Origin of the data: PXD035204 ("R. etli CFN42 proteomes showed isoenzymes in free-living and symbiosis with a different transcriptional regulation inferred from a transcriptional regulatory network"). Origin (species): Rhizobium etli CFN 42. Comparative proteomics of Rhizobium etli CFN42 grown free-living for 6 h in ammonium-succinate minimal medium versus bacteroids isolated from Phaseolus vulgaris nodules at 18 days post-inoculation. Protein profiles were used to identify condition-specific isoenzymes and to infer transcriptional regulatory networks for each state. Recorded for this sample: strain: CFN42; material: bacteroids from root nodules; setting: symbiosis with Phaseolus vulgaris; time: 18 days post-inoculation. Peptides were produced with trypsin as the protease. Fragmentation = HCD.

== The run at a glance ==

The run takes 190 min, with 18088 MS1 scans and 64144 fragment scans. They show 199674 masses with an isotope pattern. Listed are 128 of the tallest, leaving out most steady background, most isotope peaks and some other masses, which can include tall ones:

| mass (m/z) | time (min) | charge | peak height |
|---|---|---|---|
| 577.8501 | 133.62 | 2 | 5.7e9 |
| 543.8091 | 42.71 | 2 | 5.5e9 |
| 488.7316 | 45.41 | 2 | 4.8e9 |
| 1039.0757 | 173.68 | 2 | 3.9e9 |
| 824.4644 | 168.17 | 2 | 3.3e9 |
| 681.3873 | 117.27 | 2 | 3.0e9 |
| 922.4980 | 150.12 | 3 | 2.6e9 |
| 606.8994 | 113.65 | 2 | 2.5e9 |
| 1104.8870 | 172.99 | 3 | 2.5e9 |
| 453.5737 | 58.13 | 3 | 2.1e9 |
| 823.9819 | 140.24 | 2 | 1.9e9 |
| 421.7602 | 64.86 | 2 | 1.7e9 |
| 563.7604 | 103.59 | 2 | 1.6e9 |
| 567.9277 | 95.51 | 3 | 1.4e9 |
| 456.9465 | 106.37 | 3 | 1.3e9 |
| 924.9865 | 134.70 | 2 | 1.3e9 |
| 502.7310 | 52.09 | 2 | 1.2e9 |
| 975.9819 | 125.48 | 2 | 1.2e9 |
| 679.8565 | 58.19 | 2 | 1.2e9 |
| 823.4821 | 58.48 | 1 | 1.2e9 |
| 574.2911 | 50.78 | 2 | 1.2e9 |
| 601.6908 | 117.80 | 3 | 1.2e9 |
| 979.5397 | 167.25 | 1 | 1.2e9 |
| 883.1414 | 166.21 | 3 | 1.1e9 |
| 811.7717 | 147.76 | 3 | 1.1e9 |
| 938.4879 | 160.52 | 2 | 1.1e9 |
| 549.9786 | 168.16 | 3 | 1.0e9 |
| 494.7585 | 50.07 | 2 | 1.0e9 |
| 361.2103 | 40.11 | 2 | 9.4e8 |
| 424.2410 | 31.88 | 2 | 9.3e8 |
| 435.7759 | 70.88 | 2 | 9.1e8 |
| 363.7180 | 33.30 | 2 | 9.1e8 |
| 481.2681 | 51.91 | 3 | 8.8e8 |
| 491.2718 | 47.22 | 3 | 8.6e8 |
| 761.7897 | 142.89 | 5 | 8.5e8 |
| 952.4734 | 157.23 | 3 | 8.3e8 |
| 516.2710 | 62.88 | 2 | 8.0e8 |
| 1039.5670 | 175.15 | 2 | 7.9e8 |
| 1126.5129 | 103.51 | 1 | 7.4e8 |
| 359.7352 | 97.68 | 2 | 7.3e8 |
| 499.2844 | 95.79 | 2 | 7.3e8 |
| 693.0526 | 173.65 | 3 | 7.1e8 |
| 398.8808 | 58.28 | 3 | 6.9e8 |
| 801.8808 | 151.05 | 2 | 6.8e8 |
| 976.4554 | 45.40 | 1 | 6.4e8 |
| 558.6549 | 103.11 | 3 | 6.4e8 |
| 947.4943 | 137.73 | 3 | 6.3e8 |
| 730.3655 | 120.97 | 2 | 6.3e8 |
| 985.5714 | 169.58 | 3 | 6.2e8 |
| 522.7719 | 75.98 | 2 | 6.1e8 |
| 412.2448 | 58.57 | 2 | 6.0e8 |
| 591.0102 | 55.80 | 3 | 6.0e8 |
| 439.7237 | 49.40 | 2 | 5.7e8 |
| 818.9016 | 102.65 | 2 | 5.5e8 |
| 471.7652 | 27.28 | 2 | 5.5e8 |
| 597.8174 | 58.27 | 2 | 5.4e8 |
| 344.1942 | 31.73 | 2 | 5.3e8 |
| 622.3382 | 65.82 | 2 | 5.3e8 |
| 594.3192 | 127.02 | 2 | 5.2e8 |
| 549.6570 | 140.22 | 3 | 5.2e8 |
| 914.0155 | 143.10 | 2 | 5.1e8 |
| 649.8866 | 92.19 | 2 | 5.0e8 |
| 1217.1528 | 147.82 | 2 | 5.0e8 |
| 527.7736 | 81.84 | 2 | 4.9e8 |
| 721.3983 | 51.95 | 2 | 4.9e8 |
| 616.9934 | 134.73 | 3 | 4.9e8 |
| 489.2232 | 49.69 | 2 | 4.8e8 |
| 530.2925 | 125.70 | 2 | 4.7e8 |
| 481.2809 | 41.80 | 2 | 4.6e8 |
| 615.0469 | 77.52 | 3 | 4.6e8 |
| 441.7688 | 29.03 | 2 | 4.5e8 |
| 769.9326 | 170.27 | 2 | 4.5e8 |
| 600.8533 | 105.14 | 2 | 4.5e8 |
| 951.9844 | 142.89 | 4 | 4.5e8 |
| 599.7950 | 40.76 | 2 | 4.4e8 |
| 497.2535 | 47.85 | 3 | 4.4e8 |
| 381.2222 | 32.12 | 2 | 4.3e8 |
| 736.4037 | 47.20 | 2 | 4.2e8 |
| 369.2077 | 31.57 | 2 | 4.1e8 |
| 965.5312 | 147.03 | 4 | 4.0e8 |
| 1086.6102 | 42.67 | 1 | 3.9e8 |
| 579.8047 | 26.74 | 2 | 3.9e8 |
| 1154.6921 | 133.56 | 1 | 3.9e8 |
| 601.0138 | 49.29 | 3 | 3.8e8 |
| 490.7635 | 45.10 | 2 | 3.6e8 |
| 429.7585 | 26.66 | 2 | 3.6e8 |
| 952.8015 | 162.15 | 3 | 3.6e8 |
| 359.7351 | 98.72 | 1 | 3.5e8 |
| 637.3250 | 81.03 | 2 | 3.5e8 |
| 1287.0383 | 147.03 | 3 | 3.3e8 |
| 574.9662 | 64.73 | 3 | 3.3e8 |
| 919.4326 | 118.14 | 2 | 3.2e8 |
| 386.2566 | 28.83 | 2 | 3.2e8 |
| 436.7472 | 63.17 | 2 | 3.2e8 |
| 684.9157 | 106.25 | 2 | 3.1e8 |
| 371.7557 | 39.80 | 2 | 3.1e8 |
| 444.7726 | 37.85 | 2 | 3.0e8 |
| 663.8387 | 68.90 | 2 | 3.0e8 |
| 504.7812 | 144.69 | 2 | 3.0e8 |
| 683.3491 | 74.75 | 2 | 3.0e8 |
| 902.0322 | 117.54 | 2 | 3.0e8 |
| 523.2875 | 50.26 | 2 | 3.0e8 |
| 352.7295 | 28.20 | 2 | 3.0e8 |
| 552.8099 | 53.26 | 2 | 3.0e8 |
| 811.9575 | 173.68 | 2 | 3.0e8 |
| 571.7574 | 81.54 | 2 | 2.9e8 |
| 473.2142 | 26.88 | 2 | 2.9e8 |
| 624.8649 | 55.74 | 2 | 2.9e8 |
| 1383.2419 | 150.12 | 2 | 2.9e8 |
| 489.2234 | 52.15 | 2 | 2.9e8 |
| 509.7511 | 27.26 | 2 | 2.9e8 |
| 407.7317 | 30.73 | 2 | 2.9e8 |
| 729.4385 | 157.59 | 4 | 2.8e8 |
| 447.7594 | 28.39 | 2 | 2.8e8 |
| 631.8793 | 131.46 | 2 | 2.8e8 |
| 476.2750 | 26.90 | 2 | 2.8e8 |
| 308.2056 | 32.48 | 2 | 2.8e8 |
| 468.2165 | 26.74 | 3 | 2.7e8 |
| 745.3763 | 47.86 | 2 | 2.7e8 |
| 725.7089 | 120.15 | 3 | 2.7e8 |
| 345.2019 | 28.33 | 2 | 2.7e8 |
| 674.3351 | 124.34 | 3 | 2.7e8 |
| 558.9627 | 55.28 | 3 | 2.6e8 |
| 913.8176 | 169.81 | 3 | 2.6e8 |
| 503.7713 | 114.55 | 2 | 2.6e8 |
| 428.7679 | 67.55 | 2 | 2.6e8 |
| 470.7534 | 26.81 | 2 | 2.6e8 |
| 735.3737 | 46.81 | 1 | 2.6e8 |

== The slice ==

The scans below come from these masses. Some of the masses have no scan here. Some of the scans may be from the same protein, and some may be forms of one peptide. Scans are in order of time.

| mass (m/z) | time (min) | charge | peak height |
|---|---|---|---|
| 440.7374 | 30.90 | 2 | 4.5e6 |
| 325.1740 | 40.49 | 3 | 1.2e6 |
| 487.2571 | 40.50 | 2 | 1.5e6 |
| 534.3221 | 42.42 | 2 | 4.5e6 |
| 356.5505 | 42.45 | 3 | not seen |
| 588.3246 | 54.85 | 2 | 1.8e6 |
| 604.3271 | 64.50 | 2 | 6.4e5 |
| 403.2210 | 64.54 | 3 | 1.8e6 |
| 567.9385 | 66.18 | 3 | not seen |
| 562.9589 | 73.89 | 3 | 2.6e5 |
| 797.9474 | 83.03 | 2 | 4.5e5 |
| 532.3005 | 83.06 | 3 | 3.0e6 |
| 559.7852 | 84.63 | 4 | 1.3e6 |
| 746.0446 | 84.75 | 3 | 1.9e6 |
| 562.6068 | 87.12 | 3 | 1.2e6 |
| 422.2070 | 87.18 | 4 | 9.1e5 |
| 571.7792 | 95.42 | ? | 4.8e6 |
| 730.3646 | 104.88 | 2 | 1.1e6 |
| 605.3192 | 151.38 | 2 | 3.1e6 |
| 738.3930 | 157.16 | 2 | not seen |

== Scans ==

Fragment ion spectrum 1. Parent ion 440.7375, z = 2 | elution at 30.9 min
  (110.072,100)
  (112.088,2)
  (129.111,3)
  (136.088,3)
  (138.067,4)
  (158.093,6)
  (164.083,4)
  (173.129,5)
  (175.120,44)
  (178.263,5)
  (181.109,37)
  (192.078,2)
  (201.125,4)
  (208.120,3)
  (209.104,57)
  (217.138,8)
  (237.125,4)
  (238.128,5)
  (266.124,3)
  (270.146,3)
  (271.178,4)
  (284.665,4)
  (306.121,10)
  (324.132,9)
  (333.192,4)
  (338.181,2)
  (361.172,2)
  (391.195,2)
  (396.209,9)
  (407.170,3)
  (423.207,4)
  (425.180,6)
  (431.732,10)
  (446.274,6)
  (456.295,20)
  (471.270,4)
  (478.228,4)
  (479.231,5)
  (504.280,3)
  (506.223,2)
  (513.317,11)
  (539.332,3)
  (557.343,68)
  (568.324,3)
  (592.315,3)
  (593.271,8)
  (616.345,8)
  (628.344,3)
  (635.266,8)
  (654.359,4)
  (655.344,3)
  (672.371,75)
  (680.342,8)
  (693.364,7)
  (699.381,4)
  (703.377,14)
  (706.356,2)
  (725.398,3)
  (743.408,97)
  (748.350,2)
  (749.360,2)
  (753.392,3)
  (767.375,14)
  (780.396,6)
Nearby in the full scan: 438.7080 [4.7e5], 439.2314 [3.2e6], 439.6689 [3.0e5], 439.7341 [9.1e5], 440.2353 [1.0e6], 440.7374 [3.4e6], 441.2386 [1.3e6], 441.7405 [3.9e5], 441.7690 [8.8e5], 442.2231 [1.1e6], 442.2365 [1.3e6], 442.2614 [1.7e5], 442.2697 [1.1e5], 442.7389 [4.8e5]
Peptide candidates:
- HADTPALR [0.99]
From: Probable oxidoreductase protein (RHE_CH03115, Q2K5K5)
Fragment assignments: 175.120 = y1 +R; 456.295 = y4 +PAL; 557.343 = y5 +T; 672.371 = y6 +D; 743.408 = y7 +A; 209.104 = b2 +HA; 324.132 = b3 +D; 425.180 = b4 +T; 593.271 = b6 +PA; 706.356 = b7 +L; 158.093 = y1-17; 271.178 = y2-17; 539.332 = y5-18; 654.359 = y6-18; 655.344 = y6-17; 725.398 = y7-18; 306.121 = b3-18; 407.170 = b4-18; 181.109 = a2; 431.732 = parent-18^2; 270.146 = internal TPA; 110.072 = imm(H); 112.088 = imm(R-17)

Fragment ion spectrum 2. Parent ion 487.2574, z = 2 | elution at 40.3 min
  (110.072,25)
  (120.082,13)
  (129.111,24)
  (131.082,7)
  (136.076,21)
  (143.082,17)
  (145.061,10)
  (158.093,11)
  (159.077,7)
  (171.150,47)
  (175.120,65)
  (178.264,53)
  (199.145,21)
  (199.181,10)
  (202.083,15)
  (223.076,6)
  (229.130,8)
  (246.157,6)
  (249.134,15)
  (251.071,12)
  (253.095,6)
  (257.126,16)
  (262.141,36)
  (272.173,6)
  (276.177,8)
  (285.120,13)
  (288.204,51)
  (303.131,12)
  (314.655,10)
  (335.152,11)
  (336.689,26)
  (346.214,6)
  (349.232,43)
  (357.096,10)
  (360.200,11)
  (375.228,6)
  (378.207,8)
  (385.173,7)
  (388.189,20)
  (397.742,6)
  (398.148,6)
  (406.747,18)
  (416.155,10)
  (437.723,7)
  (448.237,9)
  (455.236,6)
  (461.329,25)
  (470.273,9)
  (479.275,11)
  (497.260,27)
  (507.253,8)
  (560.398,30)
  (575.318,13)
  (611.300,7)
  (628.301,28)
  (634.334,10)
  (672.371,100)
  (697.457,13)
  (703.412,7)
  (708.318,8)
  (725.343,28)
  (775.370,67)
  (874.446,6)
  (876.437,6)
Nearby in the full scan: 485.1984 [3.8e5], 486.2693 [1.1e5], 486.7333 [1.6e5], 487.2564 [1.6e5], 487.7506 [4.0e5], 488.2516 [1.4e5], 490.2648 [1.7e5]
Peptide candidates:
- VVFMHQGR [0.99]
From: Probable amino acid ABC transporter, ATP-binding protein (RHE_PF00159, Q2JZD6)
Fragment assignments: 175.120 = y1 +R; 360.200 = y3 +QG; 497.260 = y4 +H; 249.134 = y4^2; 628.301 = y5 +M; 314.655 = y5^2; 775.370 = y6 +F; 388.189 = y6^2; 874.446 = y7 +V; 437.723 = y7^2; 199.145 = b2 +VV; 346.214 = b3 +F; 158.093 = y1-17; 725.343 = b6-17; 171.150 = a2; 110.072 = imm(H); 120.082 = imm(F)

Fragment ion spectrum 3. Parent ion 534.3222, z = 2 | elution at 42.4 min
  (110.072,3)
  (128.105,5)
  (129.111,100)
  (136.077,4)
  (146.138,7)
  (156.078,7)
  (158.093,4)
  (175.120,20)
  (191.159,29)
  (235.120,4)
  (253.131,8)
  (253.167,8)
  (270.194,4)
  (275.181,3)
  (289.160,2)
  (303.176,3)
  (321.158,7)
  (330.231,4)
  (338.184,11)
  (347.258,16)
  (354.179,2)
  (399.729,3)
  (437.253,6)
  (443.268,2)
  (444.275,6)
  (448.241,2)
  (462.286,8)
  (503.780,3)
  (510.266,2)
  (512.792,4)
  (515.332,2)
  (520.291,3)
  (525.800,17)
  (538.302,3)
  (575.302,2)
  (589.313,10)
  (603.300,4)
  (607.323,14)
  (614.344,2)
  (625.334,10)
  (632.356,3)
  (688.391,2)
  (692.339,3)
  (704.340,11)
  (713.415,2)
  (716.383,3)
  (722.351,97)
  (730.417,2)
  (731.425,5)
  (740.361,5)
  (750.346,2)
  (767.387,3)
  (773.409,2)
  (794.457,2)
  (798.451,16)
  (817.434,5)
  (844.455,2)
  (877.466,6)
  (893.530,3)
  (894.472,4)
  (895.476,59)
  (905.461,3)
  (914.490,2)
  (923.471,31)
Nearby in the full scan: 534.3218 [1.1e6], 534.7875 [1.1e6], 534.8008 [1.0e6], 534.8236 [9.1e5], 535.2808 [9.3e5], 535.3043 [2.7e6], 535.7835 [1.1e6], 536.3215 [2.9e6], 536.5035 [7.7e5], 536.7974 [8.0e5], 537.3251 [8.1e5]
Peptide candidates:
- LRPGEGAIVR [0.90]
From: Probable oxidoreductase protein (RHE_CH03115, Q2K5K5)
Fragment assignments: 175.120 = y1 +R; 515.332 = y5; 798.451 = y8 +PGE; 399.729 = y8^2; 270.194 = b2 +LR; 794.457 = b8; 893.530 = b9 +V; 158.093 = y1-17; 253.167 = b2-17

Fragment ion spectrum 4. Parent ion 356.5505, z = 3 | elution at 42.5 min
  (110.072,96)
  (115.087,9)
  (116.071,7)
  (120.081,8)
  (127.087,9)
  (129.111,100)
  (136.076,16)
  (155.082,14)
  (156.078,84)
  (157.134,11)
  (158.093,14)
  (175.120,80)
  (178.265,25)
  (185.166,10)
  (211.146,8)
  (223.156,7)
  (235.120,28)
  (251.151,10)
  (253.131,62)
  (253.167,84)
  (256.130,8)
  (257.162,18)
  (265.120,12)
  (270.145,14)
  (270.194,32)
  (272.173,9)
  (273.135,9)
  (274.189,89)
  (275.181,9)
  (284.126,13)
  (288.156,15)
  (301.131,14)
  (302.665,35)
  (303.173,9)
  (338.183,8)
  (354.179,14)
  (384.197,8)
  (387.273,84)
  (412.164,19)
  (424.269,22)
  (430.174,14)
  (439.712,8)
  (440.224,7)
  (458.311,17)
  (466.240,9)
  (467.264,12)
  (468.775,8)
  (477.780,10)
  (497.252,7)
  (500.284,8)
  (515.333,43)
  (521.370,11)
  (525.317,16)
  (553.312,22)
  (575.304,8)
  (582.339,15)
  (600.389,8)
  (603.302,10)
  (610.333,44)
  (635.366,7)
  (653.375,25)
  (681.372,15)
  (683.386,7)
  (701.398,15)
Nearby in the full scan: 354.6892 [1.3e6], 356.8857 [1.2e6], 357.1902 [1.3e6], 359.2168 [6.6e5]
The same neutral mass as scan 3, in a different charge state and at about the same time. Shared peaks include that scan's b2, y1 and y5.
Peptide candidates:
- LRPGEGAIVR [0.99]
From: Probable oxidoreductase protein (RHE_CH03115, Q2K5K5)
Fragment assignments: 175.120 = y1 +R; 274.189 = y2 +V; 387.273 = y3 +I; 458.311 = y4 +A; 515.333 = y5 +G; 701.398 = y7 +GE; 477.780 = y9^2 +RP; 270.194 = b2 +LR; 424.269 = b4 +PG; 553.312 = b5 +E; 610.333 = b6 +G; 681.372 = b7 +A; 158.093 = y1-17; 257.162 = y2-17; 683.386 = y7-18; 468.775 = y9-18^2; 253.167 = b2-17; 127.087 = b2-17^2; 525.317 = a5; 582.339 = a6; 653.375 = a7; 155.082 = internal PG; 284.126 = internal PGE; 440.224 = internal RPGE

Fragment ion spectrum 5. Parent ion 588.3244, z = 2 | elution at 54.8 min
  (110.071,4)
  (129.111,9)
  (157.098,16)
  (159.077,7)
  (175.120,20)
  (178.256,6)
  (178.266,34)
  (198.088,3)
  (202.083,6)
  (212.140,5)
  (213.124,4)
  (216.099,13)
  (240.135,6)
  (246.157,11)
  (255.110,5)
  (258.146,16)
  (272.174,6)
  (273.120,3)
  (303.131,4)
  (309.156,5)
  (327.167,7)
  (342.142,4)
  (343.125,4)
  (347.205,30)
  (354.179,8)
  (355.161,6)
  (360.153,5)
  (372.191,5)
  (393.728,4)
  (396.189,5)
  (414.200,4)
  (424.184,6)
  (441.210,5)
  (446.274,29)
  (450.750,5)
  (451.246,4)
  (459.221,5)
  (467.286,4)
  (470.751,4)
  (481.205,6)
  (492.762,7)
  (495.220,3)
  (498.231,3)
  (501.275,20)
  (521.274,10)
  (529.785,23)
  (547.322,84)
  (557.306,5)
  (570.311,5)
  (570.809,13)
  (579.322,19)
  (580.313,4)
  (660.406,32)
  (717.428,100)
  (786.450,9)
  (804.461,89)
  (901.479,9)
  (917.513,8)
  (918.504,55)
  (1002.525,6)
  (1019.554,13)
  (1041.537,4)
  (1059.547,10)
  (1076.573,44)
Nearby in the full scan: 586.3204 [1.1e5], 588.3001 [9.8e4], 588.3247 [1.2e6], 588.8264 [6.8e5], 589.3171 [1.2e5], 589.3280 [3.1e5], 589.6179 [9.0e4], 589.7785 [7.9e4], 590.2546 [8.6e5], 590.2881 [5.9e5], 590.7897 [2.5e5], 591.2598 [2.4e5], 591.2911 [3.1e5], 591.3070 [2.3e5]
Peptide candidates:
- VGTNSGLTVTAR [0.99]
From: Probable oxidoreductase protein (RHE_CH03115, Q2K5K5)
Fragment assignments: 175.120 = y1 +R; 246.157 = y2 +A; 347.205 = y3 +T; 446.274 = y4 +V; 547.322 = y5 +T; 660.406 = y6 +L; 717.428 = y7 +G; 804.461 = y8 +S; 918.504 = y9 +N; 1019.554 = y10 +T; 1076.573 = y11 +G; 157.098 = b2 +VG; 258.146 = b3 +T; 372.191 = b4 +N; 459.221 = b5 +S; 786.450 = y8-18; 393.728 = y8-18^2; 901.479 = y9-17; 450.750 = y9-18^2; 451.246 = y9-17^2; 1002.525 = y10-17; 501.275 = y10-18^2; 1059.547 = y11-17; 529.785 = y11-18^2; 240.135 = b3-18; 354.179 = b4-18; 355.161 = b4-17; 441.210 = b5-18; 498.231 = b6-18; 579.322 = parent-18^2; 159.077 = internal GT; 198.088 = internal TN-18; 202.083 = internal NS; 216.099 = internal TN; 255.110 = internal GTN-18; 273.120 = internal GTN; 303.131 = internal TNS; 360.153 = internal GTNS

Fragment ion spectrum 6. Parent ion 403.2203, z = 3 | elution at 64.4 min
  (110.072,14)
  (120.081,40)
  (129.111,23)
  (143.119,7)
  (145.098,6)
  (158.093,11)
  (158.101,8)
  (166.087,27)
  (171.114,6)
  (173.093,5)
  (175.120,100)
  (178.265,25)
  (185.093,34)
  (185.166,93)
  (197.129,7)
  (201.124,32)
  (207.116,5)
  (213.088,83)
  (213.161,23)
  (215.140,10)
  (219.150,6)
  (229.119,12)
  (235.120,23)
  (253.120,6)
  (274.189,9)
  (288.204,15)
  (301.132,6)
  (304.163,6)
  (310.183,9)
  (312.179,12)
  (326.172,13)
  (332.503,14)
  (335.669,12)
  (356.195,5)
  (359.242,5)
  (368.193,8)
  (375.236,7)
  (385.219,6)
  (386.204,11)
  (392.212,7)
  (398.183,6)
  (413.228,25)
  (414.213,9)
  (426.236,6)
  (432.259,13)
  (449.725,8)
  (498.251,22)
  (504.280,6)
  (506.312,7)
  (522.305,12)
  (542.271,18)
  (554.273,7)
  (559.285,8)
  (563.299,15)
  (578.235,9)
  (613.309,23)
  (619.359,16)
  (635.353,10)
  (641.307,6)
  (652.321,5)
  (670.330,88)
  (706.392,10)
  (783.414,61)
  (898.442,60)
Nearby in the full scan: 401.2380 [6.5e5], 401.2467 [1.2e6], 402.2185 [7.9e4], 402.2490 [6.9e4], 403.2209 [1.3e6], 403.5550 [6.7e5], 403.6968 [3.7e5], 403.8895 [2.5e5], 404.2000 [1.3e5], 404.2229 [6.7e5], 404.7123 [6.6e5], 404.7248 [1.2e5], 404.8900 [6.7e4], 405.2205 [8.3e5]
Peptide candidates:
- LVPDLGAETHR [0.99]
From: Probable oxidoreductase protein (RHE_CH03115, Q2K5K5)
Fragment assignments: 175.120 = y1 +R; 312.179 = y2 +H; 413.228 = y3 +T; 207.116 = y3^2; 542.271 = y4 +E; 613.309 = y5 +A; 670.330 = y6 +G; 335.669 = y6^2; 783.414 = y7 +L; 392.212 = y7^2; 898.442 = y8 +D; 449.725 = y8^2; 498.251 = y9^2 +P; 332.503 = y9^3; 213.161 = b2 +LV; 158.093 = y1-17; 652.321 = y6-18; 185.166 = a2; 143.119 = internal LG-28; 171.114 = internal LG; 185.093 = internal PD-28; 197.129 = internal VP; 201.124 = internal DL-28; 213.088 = internal PD; 229.119 = internal DL; 326.172 = internal PDL; 110.072 = imm(H)

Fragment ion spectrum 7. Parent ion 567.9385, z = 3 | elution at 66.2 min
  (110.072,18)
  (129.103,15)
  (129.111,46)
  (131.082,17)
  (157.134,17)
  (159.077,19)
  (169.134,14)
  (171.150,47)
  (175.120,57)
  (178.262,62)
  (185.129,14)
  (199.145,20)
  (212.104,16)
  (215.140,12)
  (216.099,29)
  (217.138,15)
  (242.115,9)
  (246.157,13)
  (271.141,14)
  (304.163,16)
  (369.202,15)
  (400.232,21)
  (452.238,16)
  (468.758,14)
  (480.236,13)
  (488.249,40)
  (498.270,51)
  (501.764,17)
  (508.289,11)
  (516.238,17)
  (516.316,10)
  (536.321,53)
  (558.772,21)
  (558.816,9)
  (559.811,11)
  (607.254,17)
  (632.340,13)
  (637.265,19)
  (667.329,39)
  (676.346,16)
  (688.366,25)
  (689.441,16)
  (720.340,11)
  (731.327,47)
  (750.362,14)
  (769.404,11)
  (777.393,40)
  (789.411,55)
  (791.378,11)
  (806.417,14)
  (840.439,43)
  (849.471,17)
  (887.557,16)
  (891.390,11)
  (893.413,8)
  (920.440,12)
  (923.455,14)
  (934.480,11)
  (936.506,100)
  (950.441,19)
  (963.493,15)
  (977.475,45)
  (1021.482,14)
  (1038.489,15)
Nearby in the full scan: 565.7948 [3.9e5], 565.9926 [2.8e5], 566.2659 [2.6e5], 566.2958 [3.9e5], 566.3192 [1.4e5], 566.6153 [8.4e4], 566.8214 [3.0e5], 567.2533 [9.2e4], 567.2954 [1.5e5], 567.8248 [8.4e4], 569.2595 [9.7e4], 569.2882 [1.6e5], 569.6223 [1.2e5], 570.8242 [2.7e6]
Peptide candidates:
- GVTHLFNAMSQM[Oxidation]GHR [0.99]
From: N-acetylglucosamine-6-phosphate deacetylase protein (nagA, Q2K305)
Fragment assignments: 175.120 = y1 +R; 369.202 = y3 +GH; 516.238 = y4 +M[Oxidation]; 731.327 = y6 +SQ; 508.289 = b5; 769.404 = b7 +FN; 840.439 = b8 +A; 452.238 = y4-64; 667.329 = y6-64; 129.103 = a2; 110.072 = imm(H)

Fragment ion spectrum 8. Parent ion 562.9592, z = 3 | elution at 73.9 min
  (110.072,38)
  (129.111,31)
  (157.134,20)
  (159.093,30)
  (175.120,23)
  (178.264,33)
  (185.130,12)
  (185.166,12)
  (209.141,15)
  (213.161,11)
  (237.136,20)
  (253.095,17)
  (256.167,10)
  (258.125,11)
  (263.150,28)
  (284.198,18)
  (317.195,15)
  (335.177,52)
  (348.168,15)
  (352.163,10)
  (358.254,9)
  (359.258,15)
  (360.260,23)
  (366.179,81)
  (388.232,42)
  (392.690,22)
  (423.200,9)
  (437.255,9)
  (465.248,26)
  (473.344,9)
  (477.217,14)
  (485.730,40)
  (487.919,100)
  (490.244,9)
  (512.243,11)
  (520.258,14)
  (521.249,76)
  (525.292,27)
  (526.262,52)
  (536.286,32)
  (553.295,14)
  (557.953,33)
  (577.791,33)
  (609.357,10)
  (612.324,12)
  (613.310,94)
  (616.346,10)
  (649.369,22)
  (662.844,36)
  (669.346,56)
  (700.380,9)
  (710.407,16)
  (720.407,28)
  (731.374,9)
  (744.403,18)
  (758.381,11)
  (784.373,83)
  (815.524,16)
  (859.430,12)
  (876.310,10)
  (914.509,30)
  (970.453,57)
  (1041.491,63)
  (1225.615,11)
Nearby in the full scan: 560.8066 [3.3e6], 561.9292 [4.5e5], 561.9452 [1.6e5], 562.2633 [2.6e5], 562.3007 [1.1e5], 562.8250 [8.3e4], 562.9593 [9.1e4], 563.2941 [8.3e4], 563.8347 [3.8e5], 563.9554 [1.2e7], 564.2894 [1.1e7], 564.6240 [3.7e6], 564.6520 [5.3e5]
Peptide candidates:
- ARDFPIQTGGPVESGR [0.65]
From: UPF0301 protein RHE_CH00966 (RHE_CH00966, Q2KBK9) (or a close relative), if the peptide is right
Fragment assignments: 175.120 = y1 +R; 758.381 = y8; 859.430 = y9 +T; 490.244 = b4; 700.380 = b6 +PI; 465.248 = b8^2 +QT; 485.730 = y10-17^2
Probably co-isolated: IDHVAIAWDGSHAAAR, charge 3, m/z 563.96; its peaks: 317.195 = y3; 366.179 = b3; 388.232 = y4; 525.292 = y5; 536.286 = b5; 612.324 = y6; 649.369 = b6; 669.346 = y7; 720.407 = b7; 784.373 = y8; 970.453 = y9; 1041.491 = y10; 1225.615 = y12

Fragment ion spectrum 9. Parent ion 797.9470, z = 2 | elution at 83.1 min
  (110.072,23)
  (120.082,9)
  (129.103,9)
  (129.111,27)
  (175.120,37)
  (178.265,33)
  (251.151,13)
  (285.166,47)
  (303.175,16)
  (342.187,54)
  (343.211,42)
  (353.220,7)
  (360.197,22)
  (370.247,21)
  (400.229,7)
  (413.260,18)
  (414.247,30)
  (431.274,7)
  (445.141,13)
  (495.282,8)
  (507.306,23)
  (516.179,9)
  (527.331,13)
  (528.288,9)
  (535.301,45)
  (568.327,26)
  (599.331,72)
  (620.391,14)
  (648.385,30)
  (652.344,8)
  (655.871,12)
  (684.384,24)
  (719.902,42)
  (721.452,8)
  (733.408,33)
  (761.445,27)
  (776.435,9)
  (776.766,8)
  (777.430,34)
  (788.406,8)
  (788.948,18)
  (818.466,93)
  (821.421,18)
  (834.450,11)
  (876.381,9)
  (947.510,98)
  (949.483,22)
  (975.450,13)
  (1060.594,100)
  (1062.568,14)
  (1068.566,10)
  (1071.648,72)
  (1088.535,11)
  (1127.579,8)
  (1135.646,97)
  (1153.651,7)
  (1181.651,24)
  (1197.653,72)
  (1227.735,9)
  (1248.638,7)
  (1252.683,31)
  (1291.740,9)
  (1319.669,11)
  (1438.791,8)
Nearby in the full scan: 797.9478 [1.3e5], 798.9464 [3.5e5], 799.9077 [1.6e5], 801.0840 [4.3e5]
Peptide candidates:
- GVAGLHLEGPHLAPAR [0.99]
From: N-acetylglucosamine-6-phosphate deacetylase protein (nagA, Q2K305)
Fragment assignments: 175.120 = y1 +R; 343.211 = y3 +PA; 414.247 = y4 +A; 527.331 = y5 +L; 761.445 = y7 +PH; 818.466 = y8 +G; 947.510 = y9 +E; 1060.594 = y10 +L; 1197.653 = y11 +H; 599.331 = y11^2; 655.871 = y12^2 +L; 684.384 = y13^2 +G; 1438.791 = y14 +A; 719.902 = y14^2; 535.301 = b6; 648.385 = b7 +L; 777.430 = b8 +E; 834.450 = b9 +G; 1068.566 = b11 +PH; 1181.651 = b12 +L; 1252.683 = b13 +A; 129.103 = a2; 507.306 = a6; 620.391 = a7; 1153.651 = a12; 788.948 = parent-18^2; 251.151 = internal LH; 353.220 = internal LAPA; 110.072 = imm(H)

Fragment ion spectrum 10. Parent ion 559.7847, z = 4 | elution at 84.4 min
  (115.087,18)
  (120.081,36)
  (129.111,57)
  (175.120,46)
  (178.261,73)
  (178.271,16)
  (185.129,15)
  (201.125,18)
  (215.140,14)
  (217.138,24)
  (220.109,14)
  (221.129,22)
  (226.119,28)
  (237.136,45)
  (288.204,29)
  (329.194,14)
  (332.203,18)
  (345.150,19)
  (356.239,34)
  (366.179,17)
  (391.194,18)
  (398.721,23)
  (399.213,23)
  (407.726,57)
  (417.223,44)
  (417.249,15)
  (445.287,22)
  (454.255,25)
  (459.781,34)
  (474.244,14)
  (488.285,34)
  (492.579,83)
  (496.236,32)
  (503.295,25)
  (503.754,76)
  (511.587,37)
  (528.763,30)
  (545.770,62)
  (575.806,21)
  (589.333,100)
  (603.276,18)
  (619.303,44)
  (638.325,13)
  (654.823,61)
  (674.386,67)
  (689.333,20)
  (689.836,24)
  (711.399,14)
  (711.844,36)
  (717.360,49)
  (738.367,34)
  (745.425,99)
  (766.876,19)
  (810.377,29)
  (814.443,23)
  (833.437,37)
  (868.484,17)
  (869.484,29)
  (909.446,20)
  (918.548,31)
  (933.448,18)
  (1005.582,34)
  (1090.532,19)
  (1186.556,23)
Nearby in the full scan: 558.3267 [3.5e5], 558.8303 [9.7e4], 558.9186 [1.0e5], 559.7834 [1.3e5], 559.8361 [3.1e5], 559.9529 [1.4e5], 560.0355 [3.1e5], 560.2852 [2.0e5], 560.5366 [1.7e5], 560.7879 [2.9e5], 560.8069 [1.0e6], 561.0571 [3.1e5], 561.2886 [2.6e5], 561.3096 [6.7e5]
Peptide candidates:
- VHEAGRPEDVFANPQTAELR [0.99]
From: Probable amino acid ABC transporter, ATP-binding protein (RHE_PF00159, Q2JZD6)
Fragment assignments: 175.120 = y1 +R; 288.204 = y2 +L; 417.249 = y3 +E; 488.285 = y4 +A; 589.333 = y5 +T; 814.443 = y7 +PQ; 407.726 = y7^2; 237.136 = b2 +VH; 366.179 = b3 +E; 496.236 = b9^2; 1090.532 = b10 +V; 545.770 = b10^2; 619.303 = b11^2 +F; 654.823 = b12^2 +A; 711.844 = b13^2 +N; 398.721 = y7-18^2; 399.213 = y7-17^2; 120.081 = imm(F)

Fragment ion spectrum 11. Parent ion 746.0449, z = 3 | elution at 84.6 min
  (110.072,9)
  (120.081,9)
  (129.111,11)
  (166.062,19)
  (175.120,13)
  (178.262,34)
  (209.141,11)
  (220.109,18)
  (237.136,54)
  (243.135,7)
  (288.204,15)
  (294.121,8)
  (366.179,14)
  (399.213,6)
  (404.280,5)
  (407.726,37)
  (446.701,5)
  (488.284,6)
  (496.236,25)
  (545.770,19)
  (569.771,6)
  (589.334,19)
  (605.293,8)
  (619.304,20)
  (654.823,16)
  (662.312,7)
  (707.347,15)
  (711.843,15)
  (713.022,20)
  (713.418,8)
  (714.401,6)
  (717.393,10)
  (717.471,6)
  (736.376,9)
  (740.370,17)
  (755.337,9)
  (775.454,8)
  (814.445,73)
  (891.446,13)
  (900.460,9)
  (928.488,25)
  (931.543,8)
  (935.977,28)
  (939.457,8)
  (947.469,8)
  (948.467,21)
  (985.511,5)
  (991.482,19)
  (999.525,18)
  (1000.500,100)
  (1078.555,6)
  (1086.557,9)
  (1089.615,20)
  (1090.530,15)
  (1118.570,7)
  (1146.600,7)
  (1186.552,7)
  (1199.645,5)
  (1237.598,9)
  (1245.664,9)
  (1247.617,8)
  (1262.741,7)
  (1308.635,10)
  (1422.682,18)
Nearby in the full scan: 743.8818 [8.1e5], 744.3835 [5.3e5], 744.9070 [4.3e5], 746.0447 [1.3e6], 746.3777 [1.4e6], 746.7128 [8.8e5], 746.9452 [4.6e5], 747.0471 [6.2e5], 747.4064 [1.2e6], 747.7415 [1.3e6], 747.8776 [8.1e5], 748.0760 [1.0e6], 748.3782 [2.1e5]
Same neutral mass as scan 10, in a different charge state and at about the same time. Recurring here: scan 10's b12^2, b13^2, y1, y2, y4, y5, y7 and y7^2.
Peptide candidates:
- VHEAGRPEDVFANPQTAELR [0.99]
From: Probable amino acid ABC transporter, ATP-binding protein (RHE_PF00159, Q2JZD6)
Fragment assignments: 175.120 = y1 +R; 288.204 = y2 +L; 488.284 = y4 +AE; 589.334 = y5 +T; 717.393 = y6 +Q; 814.445 = y7 +P; 407.726 = y7^2; 928.488 = y8 +N; 999.525 = y9 +A; 1146.600 = y10 +F; 1245.664 = y11 +V; 900.460 = y16^2; 935.977 = y17^2 +A; 1000.500 = y18^2 +E; 713.022 = y19^3 +H; 237.136 = b2 +VH; 366.179 = b3 +E; 496.236 = b9^2; 1090.530 = b10 +V; 545.770 = b10^2; 1237.598 = b11 +F; 619.304 = b11^2; 1308.635 = b12 +A; 654.823 = b12^2; 1422.682 = b13 +N; 711.843 = b13^2; 399.213 = y7-17^2; 891.446 = y16-18^2; 209.141 = a2; 740.370 = parent-17^3; 1118.570 = parent^2; 243.135 = internal EL; 110.072 = imm(H); 120.081 = imm(F)

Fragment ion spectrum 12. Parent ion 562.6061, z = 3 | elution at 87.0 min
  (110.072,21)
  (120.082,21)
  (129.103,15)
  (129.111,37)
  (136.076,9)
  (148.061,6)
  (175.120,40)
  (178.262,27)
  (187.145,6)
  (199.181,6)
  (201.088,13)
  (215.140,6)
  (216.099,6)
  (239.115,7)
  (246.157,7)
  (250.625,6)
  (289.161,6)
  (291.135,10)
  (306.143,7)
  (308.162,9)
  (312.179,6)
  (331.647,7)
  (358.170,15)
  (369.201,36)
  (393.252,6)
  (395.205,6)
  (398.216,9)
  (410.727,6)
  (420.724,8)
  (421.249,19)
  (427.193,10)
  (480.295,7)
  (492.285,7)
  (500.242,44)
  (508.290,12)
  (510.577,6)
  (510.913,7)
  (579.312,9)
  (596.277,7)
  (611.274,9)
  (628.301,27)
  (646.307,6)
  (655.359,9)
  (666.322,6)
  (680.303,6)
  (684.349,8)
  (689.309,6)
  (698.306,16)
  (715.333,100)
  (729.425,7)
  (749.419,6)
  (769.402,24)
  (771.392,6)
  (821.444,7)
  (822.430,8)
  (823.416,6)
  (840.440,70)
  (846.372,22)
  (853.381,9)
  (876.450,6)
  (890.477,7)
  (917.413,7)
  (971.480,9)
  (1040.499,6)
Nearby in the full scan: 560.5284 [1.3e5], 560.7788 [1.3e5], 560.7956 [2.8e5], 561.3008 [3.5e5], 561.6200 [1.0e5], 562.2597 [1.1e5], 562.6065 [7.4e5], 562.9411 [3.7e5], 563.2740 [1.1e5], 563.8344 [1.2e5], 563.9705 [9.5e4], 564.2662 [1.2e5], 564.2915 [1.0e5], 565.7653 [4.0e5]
Against scan 7, the neutral mass is about 16.00 Da lighter. The peaks in common include scan 7's b5, b7, b8, y1 and y3. Shifted by that mass: that scan's y4 to 500.242, y6 to 715.333.
Peptide candidates:
- GVTHLFNAMSQMGHR [0.99]
From: N-acetylglucosamine-6-phosphate deacetylase protein (nagA, Q2K305)
Fragment assignments: 175.120 = y1 +R; 312.179 = y2 +H; 369.201 = y3 +G; 500.242 = y4 +M; 250.625 = y4^2; 628.301 = y5 +Q; 715.333 = y6 +S; 358.170 = y6^2; 846.372 = y7 +M; 917.413 = y8 +A; 646.307 = y11^2 +LFN; 510.577 = y13^3 +TH; 395.205 = b4; 508.290 = b5 +L; 655.359 = b6 +F; 769.402 = b7 +N; 840.440 = b8 +A; 420.724 = b8^2; 971.480 = b9 +M; 611.274 = y5-17; 306.143 = y5-17^2; 698.306 = y6-17; 822.430 = b8-18; 823.416 = b8-17; 1040.499 = b10-18; 129.103 = a2; 480.295 = a5; 216.099 = internal SQ; 239.115 = internal TH; 110.072 = imm(H); 120.082 = imm(F); 510.913 = y13^3 13C

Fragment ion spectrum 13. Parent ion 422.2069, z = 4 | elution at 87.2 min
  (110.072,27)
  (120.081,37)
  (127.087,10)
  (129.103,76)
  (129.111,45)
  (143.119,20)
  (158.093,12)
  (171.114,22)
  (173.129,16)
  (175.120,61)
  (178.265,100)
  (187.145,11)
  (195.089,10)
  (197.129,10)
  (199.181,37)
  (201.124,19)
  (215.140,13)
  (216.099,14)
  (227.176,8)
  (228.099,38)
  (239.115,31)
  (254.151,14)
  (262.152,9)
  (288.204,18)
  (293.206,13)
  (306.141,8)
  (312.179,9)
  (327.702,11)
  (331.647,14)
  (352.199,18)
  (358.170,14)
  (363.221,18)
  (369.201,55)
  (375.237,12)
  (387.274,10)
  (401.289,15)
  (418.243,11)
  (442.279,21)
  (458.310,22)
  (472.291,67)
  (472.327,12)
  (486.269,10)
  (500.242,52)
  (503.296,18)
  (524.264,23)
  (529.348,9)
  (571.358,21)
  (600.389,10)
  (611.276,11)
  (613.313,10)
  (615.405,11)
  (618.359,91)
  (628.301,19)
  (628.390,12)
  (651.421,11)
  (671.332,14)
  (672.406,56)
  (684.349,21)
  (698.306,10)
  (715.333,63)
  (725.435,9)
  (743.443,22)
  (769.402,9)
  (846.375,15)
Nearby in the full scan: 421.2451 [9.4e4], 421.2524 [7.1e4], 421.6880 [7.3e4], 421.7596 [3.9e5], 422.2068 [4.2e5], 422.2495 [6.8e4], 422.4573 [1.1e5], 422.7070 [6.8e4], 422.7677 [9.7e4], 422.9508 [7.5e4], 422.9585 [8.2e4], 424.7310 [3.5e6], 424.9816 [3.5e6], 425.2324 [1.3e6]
Same neutral mass as scan 12, in a different charge state and at about the same time. Recurring here: that scan's y1, y2, y3, y4, y5, y6, y6^2 and y7.
Peptide candidates:
- GVTHLFNAMSQMGHR [0.99]
From: N-acetylglucosamine-6-phosphate deacetylase protein (nagA, Q2K305)
Fragment assignments: 175.120 = y1 +R; 312.179 = y2 +H; 369.201 = y3 +G; 500.242 = y4 +M; 628.301 = y5 +Q; 715.333 = y6 +S; 358.170 = y6^2; 239.115 = y6^3; 846.375 = y7 +M; 769.402 = b7; 158.093 = y1-17; 611.276 = y5-17; 306.141 = y5-17^2; 698.306 = y6-17; 129.103 = a2; 352.199 = internal THL; 110.072 = imm(H); 120.081 = imm(F)

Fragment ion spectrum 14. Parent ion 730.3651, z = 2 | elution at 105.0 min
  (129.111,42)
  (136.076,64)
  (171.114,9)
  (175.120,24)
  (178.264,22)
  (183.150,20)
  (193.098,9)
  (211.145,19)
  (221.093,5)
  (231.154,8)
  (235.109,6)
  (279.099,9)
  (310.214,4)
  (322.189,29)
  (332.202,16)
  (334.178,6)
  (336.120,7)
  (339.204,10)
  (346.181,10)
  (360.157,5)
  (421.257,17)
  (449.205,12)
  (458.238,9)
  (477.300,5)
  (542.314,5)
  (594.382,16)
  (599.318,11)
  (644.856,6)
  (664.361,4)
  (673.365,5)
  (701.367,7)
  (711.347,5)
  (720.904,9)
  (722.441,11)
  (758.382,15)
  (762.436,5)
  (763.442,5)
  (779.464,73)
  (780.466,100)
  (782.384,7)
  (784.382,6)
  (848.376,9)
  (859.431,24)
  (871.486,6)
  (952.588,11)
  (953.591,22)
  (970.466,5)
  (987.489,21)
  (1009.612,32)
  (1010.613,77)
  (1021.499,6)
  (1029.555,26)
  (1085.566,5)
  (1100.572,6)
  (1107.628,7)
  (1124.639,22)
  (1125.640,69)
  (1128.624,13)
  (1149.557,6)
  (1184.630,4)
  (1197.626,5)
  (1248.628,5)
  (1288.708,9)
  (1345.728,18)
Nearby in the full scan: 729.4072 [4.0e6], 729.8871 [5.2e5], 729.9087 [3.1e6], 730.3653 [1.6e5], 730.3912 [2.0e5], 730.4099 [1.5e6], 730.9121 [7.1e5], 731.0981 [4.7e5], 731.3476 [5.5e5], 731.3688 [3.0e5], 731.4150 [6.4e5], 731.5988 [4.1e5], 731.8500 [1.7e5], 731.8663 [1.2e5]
Peptide candidates:
- DFPIQTGGPVESGR [0.90]
From: UPF0301 protein RHE_CH00966 (RHE_CH00966, Q2KBK9) (or a close relative)
Fragment assignments: 175.120 = y1 +R; 701.367 = y7; 758.382 = y8 +G; 859.431 = y9 +T; 987.489 = y10 +Q; 1100.572 = y11 +I; 1197.626 = y12 +P; 599.318 = y12^2; 360.157 = b3 +DFP; 970.466 = y10-17; 235.109 = a2

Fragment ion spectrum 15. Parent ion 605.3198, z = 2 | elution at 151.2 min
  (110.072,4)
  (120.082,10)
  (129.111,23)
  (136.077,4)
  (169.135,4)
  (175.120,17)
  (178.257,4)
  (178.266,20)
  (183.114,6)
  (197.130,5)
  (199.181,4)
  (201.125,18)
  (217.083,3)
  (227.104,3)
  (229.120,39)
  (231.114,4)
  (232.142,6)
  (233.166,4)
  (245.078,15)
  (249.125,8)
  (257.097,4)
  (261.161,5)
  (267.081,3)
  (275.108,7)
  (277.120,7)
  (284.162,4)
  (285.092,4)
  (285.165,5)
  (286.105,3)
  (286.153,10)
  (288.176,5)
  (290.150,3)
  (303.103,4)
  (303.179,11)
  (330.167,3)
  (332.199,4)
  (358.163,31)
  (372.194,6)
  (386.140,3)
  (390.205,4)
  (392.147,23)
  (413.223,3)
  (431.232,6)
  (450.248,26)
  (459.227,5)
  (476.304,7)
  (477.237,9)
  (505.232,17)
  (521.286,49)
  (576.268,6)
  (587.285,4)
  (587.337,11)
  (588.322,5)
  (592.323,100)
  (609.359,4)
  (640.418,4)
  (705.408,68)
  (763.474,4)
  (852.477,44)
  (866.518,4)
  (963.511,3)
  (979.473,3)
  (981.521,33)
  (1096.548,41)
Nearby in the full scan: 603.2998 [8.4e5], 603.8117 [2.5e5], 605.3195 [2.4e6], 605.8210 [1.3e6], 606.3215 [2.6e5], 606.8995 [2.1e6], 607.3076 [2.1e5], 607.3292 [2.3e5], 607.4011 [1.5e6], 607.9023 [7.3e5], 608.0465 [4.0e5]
Peptide candidates:
- IDEFLAAFAGR [0.99]
From: Probable inositol monophosphatase protein (RHE_CH00842, Q2KBY3)
Fragment assignments: 175.120 = y1 +R; 232.142 = y2 +G; 303.179 = y3 +A; 450.248 = y4 +F; 521.286 = y5 +A; 592.323 = y6 +A; 705.408 = y7 +L; 852.477 = y8 +F; 981.521 = y9 +E; 1096.548 = y10 +D; 229.120 = b2 +ID; 358.163 = b3 +E; 505.232 = b4 +F; 286.153 = y3-17; 963.511 = y9-18; 201.125 = a2; 330.167 = a3; 477.237 = a4; 217.083 = internal DE-28; 233.166 = internal FL-28; 245.078 = internal DE; 249.125 = internal EF-28; 261.161 = internal FL; 277.120 = internal EF; 290.150 = internal AAF; 332.199 = internal FLA; 372.194 = internal EFL-18; 390.205 = internal EFL; 392.147 = internal DEF; 120.082 = imm(F)

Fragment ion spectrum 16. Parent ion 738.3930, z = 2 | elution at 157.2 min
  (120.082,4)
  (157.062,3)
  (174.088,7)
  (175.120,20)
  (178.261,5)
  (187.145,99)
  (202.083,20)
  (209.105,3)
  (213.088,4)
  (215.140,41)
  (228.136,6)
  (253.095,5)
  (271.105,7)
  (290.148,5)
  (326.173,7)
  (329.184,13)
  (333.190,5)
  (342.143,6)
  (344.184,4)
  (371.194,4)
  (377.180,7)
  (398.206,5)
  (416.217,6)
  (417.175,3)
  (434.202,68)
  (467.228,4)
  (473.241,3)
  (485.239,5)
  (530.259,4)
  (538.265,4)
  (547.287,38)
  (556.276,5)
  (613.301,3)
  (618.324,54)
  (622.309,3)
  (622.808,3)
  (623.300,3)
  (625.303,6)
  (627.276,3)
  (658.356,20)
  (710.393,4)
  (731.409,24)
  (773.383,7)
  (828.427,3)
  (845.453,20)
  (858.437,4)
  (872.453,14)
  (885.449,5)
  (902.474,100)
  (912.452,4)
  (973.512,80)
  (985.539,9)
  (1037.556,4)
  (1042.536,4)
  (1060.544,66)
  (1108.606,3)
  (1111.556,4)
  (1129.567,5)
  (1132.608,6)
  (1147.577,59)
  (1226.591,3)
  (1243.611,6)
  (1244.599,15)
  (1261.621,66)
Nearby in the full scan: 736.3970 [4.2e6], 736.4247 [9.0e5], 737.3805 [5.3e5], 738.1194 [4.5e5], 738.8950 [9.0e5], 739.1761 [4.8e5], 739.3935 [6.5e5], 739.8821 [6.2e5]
Peptide candidates:
- ETLFIVDPIDGTR [0.90]
From: Probable inositol monophosphatase protein (RHE_CH00842, Q2KBY3)
Fragment assignments: 175.120 = y1 +R; 333.190 = y3 +GT; 658.356 = y6 +PID; 773.383 = y7 +D; 872.453 = y8 +V; 985.539 = y9 +I; 1132.608 = y10 +F; 344.184 = b3 +ETL; 213.088 = b2-18; 326.173 = b3-18; 473.241 = b4-18; 120.082 = imm(F)

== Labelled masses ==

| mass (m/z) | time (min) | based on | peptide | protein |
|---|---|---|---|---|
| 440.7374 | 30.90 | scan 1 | HADTPALR | Probable oxidoreductase protein (Q2K5K5) |
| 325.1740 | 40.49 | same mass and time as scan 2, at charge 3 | VVFMHQGR | Probable amino acid ABC transporter, ATP-binding protein (Q2JZD6) |
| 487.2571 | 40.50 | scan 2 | VVFMHQGR | Probable amino acid ABC transporter, ATP-binding protein (Q2JZD6) |
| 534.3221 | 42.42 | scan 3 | LRPGEGAIVR | Probable oxidoreductase protein (Q2K5K5) |
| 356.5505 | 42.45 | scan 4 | LRPGEGAIVR | Probable oxidoreductase protein (Q2K5K5) |
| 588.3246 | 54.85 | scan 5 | VGTNSGLTVTAR | Probable oxidoreductase protein (Q2K5K5) |
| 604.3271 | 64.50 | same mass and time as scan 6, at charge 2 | LVPDLGAETHR | Probable oxidoreductase protein (Q2K5K5) |
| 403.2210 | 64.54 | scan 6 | LVPDLGAETHR | Probable oxidoreductase protein (Q2K5K5) |
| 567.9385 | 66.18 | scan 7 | GVTHLFNAMSQM[Oxidation]GHR | nagA |
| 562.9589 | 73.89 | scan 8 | ARDFPIQTGGPVESGR (uncertain) | RHE_CH00966 (or a close relative), if the peptide is right |
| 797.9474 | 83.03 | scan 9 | GVAGLHLEGPHLAPAR | nagA |
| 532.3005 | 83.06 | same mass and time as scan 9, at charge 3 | GVAGLHLEGPHLAPAR | nagA |
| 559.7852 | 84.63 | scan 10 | VHEAGRPEDVFANPQTAELR | Probable amino acid ABC transporter, ATP-binding protein (Q2JZD6) |
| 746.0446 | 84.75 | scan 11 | VHEAGRPEDVFANPQTAELR | Probable amino acid ABC transporter, ATP-binding protein (Q2JZD6) |
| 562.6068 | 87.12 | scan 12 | GVTHLFNAMSQMGHR | nagA |
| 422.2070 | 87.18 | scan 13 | GVTHLFNAMSQMGHR | nagA |
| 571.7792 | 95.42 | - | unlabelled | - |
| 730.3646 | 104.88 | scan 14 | DFPIQTGGPVESGR | RHE_CH00966 (or a close relative) |
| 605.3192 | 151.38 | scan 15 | IDEFLAAFAGR | Probable inositol monophosphatase protein (Q2KBY3) |
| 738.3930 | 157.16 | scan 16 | ETLFIVDPIDGTR | Probable inositol monophosphatase protein (Q2KBY3) |

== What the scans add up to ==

- Scans 1, 3, 4, 5 and 6: 4 peptides of Probable oxidoreductase protein (RHE_CH03115, Q2K5K5). These scans cover residues 165-172, 217-228, 321-331 and 430-439 of its 506 residues.
- Scans 2, 10 and 11: 2 peptides of Probable amino acid ABC transporter, ATP-binding protein (RHE_PF00159, Q2JZD6). These scans cover residues 208-235 of its 251 residues.
- Scans 7, 9, 12 and 13: 2 peptides of N-acetylglucosamine-6-phosphate deacetylase protein (nagA, Q2K305). These scans cover residues 121-136 and 212-226 of its 383 residues.
- Scans 15 and 16: 2 peptides of Probable inositol monophosphatase protein (RHE_CH00842, Q2KBY3). These scans cover residues 86-98 and 256-266 of its 269 residues.